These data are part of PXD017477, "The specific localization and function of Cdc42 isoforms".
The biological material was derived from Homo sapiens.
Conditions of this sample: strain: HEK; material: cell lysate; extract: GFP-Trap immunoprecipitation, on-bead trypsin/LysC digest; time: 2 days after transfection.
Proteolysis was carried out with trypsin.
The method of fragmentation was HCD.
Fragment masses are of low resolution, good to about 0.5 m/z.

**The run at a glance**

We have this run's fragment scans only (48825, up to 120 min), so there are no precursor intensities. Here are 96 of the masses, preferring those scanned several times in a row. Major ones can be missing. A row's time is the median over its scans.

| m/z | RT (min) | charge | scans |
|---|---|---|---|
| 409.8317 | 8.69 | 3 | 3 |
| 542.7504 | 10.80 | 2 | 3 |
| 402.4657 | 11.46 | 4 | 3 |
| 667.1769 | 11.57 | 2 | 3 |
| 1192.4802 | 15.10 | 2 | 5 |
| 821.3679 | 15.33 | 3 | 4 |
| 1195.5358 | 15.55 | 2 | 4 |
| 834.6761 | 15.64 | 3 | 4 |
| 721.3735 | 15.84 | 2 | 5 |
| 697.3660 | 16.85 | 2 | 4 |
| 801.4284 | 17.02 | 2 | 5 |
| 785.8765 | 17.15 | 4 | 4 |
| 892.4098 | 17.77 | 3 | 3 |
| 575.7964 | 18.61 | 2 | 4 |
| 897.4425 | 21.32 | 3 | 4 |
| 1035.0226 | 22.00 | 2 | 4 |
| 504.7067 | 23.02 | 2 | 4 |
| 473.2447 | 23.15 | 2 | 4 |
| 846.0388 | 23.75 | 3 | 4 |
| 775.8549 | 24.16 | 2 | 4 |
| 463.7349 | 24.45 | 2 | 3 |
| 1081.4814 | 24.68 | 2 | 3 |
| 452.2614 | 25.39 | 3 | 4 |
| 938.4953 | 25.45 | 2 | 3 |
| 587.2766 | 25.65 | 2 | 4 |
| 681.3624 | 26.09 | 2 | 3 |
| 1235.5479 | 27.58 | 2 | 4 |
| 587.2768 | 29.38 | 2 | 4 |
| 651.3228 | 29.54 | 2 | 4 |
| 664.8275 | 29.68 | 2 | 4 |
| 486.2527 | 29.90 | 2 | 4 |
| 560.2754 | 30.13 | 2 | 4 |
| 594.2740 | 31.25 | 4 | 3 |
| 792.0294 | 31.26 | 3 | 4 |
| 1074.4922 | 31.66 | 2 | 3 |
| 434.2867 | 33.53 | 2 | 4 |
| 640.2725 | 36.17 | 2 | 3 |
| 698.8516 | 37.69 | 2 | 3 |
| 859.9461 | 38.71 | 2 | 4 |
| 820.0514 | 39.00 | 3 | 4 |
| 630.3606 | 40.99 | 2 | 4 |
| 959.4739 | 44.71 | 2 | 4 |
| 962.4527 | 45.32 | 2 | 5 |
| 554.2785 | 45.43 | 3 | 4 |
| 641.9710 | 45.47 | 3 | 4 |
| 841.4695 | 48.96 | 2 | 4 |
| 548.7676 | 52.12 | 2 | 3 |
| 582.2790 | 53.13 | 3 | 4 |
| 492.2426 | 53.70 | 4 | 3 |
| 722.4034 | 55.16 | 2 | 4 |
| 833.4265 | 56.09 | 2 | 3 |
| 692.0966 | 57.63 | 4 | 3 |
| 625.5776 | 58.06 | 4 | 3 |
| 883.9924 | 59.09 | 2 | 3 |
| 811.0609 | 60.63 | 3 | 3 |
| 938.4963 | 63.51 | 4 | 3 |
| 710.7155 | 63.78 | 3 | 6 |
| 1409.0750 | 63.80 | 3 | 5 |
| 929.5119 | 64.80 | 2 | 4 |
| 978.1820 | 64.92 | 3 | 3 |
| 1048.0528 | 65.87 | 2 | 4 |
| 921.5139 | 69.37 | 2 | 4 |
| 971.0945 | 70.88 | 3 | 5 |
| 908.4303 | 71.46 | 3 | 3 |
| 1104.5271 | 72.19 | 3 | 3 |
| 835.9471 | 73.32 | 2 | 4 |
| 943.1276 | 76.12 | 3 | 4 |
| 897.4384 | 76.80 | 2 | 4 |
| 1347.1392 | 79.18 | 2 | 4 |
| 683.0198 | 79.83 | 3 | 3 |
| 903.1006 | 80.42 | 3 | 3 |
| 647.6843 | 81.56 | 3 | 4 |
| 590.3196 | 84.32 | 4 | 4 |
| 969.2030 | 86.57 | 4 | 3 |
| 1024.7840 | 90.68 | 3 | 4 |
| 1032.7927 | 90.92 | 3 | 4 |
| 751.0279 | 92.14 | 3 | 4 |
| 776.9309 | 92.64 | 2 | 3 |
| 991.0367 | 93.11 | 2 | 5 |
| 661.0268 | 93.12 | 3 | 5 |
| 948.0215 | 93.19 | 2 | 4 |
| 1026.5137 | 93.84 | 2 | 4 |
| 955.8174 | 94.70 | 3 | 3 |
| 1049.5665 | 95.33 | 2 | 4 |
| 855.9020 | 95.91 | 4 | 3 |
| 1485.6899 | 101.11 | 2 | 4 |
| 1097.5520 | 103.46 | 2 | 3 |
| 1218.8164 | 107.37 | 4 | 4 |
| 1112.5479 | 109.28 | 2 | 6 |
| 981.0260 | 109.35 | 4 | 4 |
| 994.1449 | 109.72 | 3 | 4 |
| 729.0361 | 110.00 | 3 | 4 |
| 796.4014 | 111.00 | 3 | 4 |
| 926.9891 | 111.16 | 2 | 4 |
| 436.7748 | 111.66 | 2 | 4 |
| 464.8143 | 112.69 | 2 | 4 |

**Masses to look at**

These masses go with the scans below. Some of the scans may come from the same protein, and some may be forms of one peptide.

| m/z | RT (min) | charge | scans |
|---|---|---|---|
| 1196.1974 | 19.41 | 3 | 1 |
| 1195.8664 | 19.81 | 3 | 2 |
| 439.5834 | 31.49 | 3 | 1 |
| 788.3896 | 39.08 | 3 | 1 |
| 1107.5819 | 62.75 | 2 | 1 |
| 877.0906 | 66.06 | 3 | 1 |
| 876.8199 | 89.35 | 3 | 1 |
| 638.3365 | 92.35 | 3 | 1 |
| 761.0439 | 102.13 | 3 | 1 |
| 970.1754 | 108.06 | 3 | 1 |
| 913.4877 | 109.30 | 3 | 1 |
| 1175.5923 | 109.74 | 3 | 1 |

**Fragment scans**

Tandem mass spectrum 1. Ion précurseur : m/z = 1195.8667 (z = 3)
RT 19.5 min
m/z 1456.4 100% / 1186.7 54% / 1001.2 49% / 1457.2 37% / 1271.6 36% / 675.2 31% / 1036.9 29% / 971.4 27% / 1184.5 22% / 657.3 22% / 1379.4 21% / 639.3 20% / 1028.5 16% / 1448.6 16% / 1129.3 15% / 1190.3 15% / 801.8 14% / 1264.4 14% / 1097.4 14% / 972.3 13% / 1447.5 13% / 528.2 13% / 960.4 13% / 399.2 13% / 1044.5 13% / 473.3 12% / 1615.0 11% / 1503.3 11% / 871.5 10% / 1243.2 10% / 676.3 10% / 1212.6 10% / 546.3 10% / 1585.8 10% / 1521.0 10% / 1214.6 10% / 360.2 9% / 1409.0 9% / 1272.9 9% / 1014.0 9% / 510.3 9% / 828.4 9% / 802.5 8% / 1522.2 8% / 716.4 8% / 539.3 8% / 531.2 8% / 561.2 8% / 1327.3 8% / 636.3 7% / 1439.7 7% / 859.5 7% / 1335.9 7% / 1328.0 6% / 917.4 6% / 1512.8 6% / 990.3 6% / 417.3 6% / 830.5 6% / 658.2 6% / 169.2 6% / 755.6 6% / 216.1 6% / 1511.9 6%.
Ion assignments: [(473.3, "y5+"), (716.4, "y7+"), (1028.5, "y10+"), (801.8, "y15++"), (859.5, "y16++"), (1001.2, "y19++"), (1036.9, "y20++"), (1186.7, "y23++"), (1243.2, "y24++"), (1271.6, "y25++"), (1335.9, "y26++"), (1379.4, "y27++"), (1456.4, "y29++"), (971.4, "y29+++"), (1521.0, "y30++"), (360.2, "b5+"), (417.3, "b6+"), (546.3, "b7+"), (675.2, "b8+"), (1044.5, "b12+"), (1214.6, "b14+"), (1328.0, "b28++"), (1511.9, "y30-H2O++"), (528.2, "b7-H2O+"), (657.3, "b8-H2O+"), (399.2, "b6-H2O+ or y4-NH3+"), (1190.3, "precursor-H2O+++"), (658.2, "b8-H2O+ iso1"), (676.3, "b8+ iso1")]
Potential peptides:
1. SGGGTGEEPGSQGLNGEAGPEDSTRETPSQENGPTAK - 0.99
Protein: Protein phosphatase 1G (PPM1G, O15355)

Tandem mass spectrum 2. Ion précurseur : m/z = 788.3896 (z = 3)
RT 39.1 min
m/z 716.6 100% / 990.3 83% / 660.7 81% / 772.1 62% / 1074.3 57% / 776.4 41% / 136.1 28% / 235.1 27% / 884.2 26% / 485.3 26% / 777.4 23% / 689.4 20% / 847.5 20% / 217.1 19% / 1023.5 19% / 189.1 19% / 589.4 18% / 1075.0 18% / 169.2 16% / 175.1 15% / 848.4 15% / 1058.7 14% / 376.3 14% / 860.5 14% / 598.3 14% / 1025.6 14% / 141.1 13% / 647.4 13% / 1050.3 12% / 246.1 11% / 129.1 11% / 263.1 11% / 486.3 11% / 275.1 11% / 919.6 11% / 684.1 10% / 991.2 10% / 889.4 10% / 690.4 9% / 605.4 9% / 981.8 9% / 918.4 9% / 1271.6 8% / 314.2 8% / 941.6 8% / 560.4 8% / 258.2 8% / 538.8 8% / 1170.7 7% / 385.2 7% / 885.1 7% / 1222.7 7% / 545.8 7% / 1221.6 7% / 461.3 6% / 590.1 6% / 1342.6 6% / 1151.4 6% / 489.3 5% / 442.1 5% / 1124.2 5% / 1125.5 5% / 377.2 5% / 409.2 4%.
Ion assignments: [(175.1, "y1+"), (442.1, "y7++"), (598.3, "y10++"), (772.1, "y13++"), (884.2, "y15++"), (941.6, "y16++"), (990.3, "y17++"), (660.7, "y17+++"), (1025.6, "y18++"), (1074.3, "y19++"), (716.6, "y19+++"), (217.1, "b2+"), (385.2, "b4+"), (918.4, "b9+"), (776.4, "b15++"), (461.3, "y3-NH3+"), (589.4, "y10-H2O++"), (189.1, "a2+"), (314.2, "b3+ or y2-NH3+"), (684.1, "b7+ or y18+++"), (136.1, "immonium Y")]
Potential peptides:
1. SEPAPDSHPHLSPEALGYFRR - 0.99
Protein: Nucleolar protein 9 (NOP9, Q86U38)

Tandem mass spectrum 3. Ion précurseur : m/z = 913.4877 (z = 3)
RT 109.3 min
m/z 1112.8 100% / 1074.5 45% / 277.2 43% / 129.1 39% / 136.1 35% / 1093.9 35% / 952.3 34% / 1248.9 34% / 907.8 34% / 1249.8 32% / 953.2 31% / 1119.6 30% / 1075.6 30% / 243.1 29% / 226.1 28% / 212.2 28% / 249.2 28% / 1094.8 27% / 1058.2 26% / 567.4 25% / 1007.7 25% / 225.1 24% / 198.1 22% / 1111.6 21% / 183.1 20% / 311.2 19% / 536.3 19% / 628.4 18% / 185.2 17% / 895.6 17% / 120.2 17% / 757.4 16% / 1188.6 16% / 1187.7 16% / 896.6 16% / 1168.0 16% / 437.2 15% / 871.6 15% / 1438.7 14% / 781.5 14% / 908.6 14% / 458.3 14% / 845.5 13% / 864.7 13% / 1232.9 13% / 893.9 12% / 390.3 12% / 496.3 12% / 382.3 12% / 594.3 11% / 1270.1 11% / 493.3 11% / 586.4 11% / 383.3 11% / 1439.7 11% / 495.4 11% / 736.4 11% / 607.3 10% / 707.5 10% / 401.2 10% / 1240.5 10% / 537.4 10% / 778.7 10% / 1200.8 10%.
Ion assignments: [(458.3, "y3+"), (628.4, "y5+"), (757.4, "y6+"), (1074.5, "y9+"), (1187.7, "y10+"), (594.3, "y10++"), (1438.7, "y13+"), (895.6, "y16++"), (952.3, "y17++"), (1058.2, "y19++"), (1093.9, "y20++"), (1248.9, "y23++"), (243.1, "b2+"), (225.1, "b2-H2O+"), (226.1, "b2-NH3+"), (437.2, "b4-NH3+"), (536.3, "b5-NH3+"), (607.3, "b6-NH3+"), (1119.6, "b11-H2O+"), (907.8, "precursor-H2O+++"), (120.2, "immonium F"), (136.1, "immonium Y"), (1075.6, "y9+ iso1"), (1439.7, "y13+ iso1")]
Potential peptides:
1. QNPNVALVLTSYGGHIGFLEGIWPR - 0.90
Protein: Phospholipase ABHD3 (ABHD3, Q8WU67)

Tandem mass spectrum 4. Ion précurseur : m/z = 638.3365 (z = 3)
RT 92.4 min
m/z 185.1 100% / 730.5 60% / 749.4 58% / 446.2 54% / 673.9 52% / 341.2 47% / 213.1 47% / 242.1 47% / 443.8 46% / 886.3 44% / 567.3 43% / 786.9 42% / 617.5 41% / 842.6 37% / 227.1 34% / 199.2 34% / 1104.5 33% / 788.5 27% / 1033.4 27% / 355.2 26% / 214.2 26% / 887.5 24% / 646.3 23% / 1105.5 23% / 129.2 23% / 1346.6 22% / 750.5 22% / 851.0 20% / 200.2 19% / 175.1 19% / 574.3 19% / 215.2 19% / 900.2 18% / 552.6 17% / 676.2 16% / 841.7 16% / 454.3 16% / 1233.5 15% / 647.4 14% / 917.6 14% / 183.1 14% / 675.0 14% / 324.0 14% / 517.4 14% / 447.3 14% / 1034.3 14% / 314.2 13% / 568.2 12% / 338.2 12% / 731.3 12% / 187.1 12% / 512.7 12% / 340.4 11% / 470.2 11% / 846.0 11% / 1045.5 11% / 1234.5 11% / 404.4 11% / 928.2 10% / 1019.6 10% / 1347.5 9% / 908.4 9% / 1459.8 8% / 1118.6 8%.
Ion assignments: [(175.1, "y1+"), (446.2, "y4+"), (646.3, "y6+"), (749.4, "y7+"), (886.3, "y8+"), (443.8, "y8++"), (1033.4, "y9+"), (517.4, "y9++"), (1104.5, "y10+"), (552.6, "y10++"), (1233.5, "y11+"), (617.5, "y11++"), (1346.6, "y12+"), (673.9, "y12++"), (1459.8, "y13+"), (730.5, "y13++"), (786.9, "y14++"), (851.0, "y15++"), (213.1, "b2+"), (341.2, "b3+"), (454.3, "b4+"), (567.3, "b5+"), (185.1, "a2+"), (447.3, "y4+ iso1"), (568.2, "b5+ iso1"), (750.5, "y7+ iso1"), (887.5, "y8+ iso1"), (1034.3, "y9+ iso1"), (1105.5, "y10+ iso1"), (1234.5, "y11+ iso1"), (1347.5, "y12+ iso1")]
Potential peptides:
1. VLQLLLEAFHCAEPSSR - 0.90
Protein: Nucleolar protein 9 (NOP9, Q86U38)

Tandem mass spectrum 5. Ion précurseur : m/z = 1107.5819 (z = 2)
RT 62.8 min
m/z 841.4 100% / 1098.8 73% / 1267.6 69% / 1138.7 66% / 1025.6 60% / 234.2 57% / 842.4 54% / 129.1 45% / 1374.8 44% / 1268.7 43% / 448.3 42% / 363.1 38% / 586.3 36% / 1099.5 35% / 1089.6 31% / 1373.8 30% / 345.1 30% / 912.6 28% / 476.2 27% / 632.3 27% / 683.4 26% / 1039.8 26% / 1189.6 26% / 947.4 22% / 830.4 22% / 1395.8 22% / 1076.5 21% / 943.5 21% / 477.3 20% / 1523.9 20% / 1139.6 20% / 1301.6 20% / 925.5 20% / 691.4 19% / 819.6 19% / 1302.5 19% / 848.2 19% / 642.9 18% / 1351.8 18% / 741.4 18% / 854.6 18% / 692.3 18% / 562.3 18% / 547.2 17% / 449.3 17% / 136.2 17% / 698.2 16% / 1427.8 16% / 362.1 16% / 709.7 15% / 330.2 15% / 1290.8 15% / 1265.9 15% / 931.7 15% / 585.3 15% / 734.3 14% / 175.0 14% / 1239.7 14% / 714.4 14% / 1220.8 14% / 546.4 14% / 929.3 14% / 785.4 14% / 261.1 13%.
Ion assignments: [(234.2, "y2+"), (363.1, "y3+"), (476.2, "y4+"), (691.4, "y6+"), (947.4, "y8+"), (1076.5, "y9+"), (1189.6, "y10+"), (1373.8, "y12+"), (841.4, "b7+"), (912.6, "b8+"), (1025.6, "b9+"), (1138.7, "b10+"), (1267.6, "b11+"), (1395.8, "b12+"), (1523.9, "b13+"), (129.1, "y1-H2O+"), (345.1, "y3-H2O+"), (586.3, "y10-H2O++"), (585.3, "a5+"), (1239.7, "a11+"), (1098.8, "precursor-H2O++"), (1099.5, "precursor-NH3++"), (842.4, "b7+ iso1"), (1139.6, "b10+ iso1"), (1268.7, "b11+ iso1")]
Potential peptides:
1. VVERELDALLEQQNTIESK - 0.99
Protein: Conserved oligomeric Golgi complex subunit 4 (COG4, Q9H9E3)

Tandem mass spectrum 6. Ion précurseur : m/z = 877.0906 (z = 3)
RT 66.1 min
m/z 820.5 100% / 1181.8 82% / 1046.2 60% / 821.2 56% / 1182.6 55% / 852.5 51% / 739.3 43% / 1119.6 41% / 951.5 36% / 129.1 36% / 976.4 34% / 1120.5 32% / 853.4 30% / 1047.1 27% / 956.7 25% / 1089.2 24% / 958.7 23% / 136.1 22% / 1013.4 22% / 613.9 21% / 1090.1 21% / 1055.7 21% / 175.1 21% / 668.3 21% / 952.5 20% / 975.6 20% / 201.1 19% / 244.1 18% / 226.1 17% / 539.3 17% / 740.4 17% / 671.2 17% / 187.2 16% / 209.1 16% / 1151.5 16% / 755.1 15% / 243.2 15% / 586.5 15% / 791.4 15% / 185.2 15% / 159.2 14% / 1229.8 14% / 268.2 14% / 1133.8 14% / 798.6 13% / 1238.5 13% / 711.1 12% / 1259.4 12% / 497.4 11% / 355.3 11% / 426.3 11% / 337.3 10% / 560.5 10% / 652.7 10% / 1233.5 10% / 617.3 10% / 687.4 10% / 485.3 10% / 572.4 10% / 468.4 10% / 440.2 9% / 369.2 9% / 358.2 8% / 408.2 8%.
Ion assignments: [(175.1, "y1+"), (668.3, "y5+"), (739.3, "y6+"), (852.5, "y7+"), (951.5, "y8+"), (1119.6, "y10+"), (560.5, "y10++"), (1233.5, "y11+"), (617.3, "y11++"), (1181.8, "y22++"), (820.5, "y23+++"), (268.2, "b3+"), (539.3, "b6+ or y4+"), (1046.2, "y19++ or b21++"), (740.4, "y6+ iso1"), (853.4, "y7+ iso1"), (952.5, "y8+ iso1"), (1120.5, "y10+ iso1")]
Potential peptides:
1. IGPPSSPSATDKEENPAVLAENCFR - 0.90
Protein: Protein EFR3 homolog A (EFR3A, Q14156)

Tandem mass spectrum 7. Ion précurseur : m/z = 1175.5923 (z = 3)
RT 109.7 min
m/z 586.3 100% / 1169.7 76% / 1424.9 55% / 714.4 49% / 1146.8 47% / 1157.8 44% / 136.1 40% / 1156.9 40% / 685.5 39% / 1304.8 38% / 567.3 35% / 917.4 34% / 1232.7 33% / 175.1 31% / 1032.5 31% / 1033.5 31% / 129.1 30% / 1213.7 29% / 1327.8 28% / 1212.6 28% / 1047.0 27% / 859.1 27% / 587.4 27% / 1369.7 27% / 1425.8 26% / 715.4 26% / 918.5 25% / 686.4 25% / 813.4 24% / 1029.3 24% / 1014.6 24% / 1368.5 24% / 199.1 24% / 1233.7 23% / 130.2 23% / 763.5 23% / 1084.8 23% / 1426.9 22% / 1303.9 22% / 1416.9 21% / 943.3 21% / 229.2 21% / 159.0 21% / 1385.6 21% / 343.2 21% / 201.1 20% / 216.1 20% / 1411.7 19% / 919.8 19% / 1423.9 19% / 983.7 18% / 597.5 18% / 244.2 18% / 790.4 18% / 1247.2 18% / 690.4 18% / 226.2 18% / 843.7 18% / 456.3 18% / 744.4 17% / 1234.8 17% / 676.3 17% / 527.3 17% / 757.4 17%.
Ion assignments: none
Potential peptides: none found

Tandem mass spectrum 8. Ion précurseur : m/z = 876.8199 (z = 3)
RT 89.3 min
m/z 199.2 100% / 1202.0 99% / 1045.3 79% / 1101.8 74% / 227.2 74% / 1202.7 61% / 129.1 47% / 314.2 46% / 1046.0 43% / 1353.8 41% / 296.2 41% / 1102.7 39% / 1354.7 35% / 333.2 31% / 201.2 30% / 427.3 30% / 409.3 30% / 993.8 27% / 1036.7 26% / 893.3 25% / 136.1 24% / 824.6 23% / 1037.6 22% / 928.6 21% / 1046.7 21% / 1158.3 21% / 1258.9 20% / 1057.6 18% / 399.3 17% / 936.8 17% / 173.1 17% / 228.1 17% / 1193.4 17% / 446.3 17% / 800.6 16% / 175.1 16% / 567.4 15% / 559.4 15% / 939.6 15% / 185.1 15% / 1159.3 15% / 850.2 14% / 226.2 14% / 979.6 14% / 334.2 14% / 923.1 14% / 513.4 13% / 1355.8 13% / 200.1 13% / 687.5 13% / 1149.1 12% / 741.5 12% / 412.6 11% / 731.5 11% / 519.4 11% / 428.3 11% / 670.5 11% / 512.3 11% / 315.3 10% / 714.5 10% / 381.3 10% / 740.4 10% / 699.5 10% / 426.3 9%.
Ion assignments: [(333.2, "y2+"), (446.3, "y3+"), (559.4, "y4+"), (687.5, "y5+"), (800.6, "y6+"), (928.6, "y7+"), (1353.8, "y11+"), (741.5, "y12++"), (893.3, "y15++"), (936.8, "y16++"), (993.8, "y17++"), (1045.3, "y18++"), (1101.8, "y19++"), (1158.3, "y20++"), (1202.0, "y21++"), (227.2, "b2+"), (314.2, "b3+"), (427.3, "b4+"), (129.1, "y1-H2O+"), (296.2, "b3-H2O+"), (409.3, "b4-H2O+"), (740.4, "b7-NH3+"), (199.2, "a2+"), (399.3, "a4+"), (1149.1, "y20-H2O++ or b21++"), (1354.7, "y11+ iso1")]
Potential peptides:
1. ILSLICNSSSEKPTVQQLQILWK - 0.90
Protein: Phospholipase A-2-activating protein (PLAA, Q9Y263)

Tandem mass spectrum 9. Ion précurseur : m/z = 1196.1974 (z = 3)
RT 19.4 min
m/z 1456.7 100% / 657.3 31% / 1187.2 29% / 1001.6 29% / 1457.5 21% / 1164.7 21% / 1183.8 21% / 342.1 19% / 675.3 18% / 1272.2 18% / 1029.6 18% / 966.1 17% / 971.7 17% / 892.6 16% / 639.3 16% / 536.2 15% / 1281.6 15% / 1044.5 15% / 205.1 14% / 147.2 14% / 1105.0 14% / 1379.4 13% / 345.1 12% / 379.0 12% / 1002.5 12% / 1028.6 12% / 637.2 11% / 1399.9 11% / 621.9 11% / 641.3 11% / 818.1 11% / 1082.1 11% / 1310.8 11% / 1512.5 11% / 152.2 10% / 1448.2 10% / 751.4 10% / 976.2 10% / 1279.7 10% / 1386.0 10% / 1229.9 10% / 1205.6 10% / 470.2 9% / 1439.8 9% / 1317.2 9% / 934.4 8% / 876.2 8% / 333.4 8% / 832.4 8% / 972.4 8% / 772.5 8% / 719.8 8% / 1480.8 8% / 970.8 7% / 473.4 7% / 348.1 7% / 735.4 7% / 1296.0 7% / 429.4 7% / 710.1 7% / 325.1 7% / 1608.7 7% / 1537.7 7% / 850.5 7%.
Ion assignments: [(147.2, "y1+"), (473.4, "y5+"), (1029.6, "y10+"), (1001.6, "y19++"), (1187.2, "y23++"), (1272.2, "y25++"), (1456.7, "y29++"), (971.7, "y29+++"), (675.3, "b8+"), (772.5, "b9+"), (1044.5, "b12+"), (1164.7, "b25++"), (1279.7, "b27++"), (342.1, "b5-H2O+"), (657.3, "b8-H2O+")]
Potential peptides:
1. SGGGTGEEPGSQGLNGEAGPEDSTRETPSQEN[Deamidated]GPTAK - 0.30
2. SGGGTGEEPGSQGLN[Deamidated]GEAGPEDSTRETPSQENGPTAK - 0.05
Localization is not certain.
Protein: Protein phosphatase 1G (PPM1G, O15355), if the peptide is right

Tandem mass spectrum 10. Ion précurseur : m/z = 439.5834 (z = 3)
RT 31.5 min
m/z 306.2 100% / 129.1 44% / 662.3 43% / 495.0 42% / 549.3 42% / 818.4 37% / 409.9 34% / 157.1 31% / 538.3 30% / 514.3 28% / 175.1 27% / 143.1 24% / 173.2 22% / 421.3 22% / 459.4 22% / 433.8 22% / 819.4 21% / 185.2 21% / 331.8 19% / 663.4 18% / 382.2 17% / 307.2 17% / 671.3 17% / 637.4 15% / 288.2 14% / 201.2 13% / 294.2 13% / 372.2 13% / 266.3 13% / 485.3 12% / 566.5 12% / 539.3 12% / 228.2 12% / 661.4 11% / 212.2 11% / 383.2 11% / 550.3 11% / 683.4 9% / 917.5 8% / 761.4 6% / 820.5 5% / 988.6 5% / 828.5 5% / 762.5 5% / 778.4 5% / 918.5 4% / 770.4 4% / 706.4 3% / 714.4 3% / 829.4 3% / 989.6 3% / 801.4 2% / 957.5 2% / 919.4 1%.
Ion assignments: none
Potential peptides: no reliable match

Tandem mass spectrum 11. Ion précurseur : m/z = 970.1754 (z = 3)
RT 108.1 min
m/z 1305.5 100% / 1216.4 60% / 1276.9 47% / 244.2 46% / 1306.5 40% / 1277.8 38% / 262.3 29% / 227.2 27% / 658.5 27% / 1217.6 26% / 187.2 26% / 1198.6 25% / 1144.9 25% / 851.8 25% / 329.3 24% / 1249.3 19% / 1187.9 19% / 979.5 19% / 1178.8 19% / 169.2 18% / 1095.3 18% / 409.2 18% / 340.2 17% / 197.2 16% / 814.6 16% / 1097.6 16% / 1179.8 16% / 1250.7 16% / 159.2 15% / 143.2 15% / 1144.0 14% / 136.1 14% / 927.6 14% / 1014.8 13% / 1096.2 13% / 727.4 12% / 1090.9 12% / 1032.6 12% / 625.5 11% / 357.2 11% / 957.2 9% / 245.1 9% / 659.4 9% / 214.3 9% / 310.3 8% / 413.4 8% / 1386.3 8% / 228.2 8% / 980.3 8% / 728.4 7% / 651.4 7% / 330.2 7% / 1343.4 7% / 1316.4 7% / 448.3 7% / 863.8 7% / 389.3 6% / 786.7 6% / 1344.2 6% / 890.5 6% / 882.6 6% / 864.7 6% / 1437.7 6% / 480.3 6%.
Ion assignments: [(448.3, "y4+"), (658.5, "y6+"), (979.5, "y9+"), (1250.7, "y12+"), (863.8, "y16++"), (957.2, "y18++"), (1178.8, "y22++"), (1276.9, "y24++"), (851.8, "y24+++"), (187.2, "b2+"), (244.2, "b3+"), (357.2, "b4+"), (882.6, "b9+"), (169.2, "b2-H2O+"), (159.2, "a2+"), (329.3, "a4+"), (659.4, "y6+ iso1"), (980.3, "y9+ iso1")]
Potential peptides:
1. SVGIPVLCLNSVDDVFSPSHAIPIETAK - 0.90
Protein: Phospholipase ABHD3 (ABHD3, Q8WU67)

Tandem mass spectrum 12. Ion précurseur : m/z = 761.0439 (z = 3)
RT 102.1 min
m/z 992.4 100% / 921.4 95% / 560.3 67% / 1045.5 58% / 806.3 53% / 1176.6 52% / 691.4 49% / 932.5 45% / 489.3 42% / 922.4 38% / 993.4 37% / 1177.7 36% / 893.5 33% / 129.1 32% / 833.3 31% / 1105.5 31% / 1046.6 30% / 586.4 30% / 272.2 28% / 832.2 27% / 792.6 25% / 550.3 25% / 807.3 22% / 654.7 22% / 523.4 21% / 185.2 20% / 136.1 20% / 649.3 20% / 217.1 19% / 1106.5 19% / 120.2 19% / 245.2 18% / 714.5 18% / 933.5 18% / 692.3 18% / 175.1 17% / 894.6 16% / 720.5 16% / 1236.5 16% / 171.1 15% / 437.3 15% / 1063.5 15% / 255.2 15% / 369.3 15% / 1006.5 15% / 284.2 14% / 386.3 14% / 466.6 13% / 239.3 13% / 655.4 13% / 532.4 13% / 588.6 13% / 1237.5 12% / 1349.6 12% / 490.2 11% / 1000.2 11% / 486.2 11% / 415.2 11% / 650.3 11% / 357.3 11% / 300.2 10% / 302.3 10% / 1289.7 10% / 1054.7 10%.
Ion assignments: [(175.1, "y1+"), (272.2, "y2+"), (386.3, "y3+"), (489.3, "y4+"), (245.2, "y4++"), (560.3, "y5+"), (691.4, "y6+"), (806.3, "y7+"), (921.4, "y8+"), (992.4, "y9+"), (1105.5, "y10+"), (1236.5, "y11+"), (1349.6, "y12+"), (893.5, "y16++"), (171.1, "b2+"), (284.2, "b3+"), (720.5, "b7+"), (932.5, "b9+"), (1045.5, "b10+"), (523.4, "b10++"), (1176.6, "b11+"), (1289.7, "b12+"), (255.2, "y2-NH3+"), (490.2, "y4+ iso1"), (692.3, "y6+ iso1"), (807.3, "y7+ iso1"), (922.4, "y8+ iso1"), (933.5, "b9+ iso1"), (993.4, "y9+ iso1"), (1046.6, "b10+ iso1"), (1106.5, "y10+ iso1"), (1177.7, "b11+ iso1"), (1237.5, "y11+ iso1")]
Potential peptides:
1. LGIPDSHIVLMLADDMACNPR - 0.90
Protein: GPI-anchor transamidase (PIGK, Q92643)

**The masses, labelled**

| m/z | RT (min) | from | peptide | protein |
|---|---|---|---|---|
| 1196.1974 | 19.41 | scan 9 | SGGGTGEEPGSQGLNGEAGPEDSTRETPSQEN[Deamidated]GPTAK (only a guess) | PPM1G, if the peptide is right |
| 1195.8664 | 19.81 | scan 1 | SGGGTGEEPGSQGLNGEAGPEDSTRETPSQENGPTAK | PPM1G |
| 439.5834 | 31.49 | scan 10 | no label | - |
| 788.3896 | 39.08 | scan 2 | SEPAPDSHPHLSPEALGYFRR | NOP9 |
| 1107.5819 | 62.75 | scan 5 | VVERELDALLEQQNTIESK | COG4 |
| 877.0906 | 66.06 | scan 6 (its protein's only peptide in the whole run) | IGPPSSPSATDKEENPAVLAENCFR | EFR3A (rests on one peptide) |
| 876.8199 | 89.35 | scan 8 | ILSLICNSSSEKPTVQQLQILWK | PLAA |
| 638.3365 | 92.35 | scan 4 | VLQLLLEAFHCAEPSSR | NOP9 |
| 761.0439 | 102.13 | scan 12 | LGIPDSHIVLMLADDMACNPR | PIGK |
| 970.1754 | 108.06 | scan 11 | SVGIPVLCLNSVDDVFSPSHAIPIETAK | ABHD3 |
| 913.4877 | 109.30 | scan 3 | QNPNVALVLTSYGGHIGFLEGIWPR | ABHD3 |
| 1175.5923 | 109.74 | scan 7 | no label | - |

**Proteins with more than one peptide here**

- Scans 2 and 4: 2 peptides of Nucleolar protein 9 (NOP9, Q86U38). These scans cover residues 47-67 and 422-438 of its 636 residues.
- Scans 3 and 11: 2 peptides of Phospholipase ABHD3 (ABHD3, Q8WU67). These scans cover residues 333-385 of its 409 residues.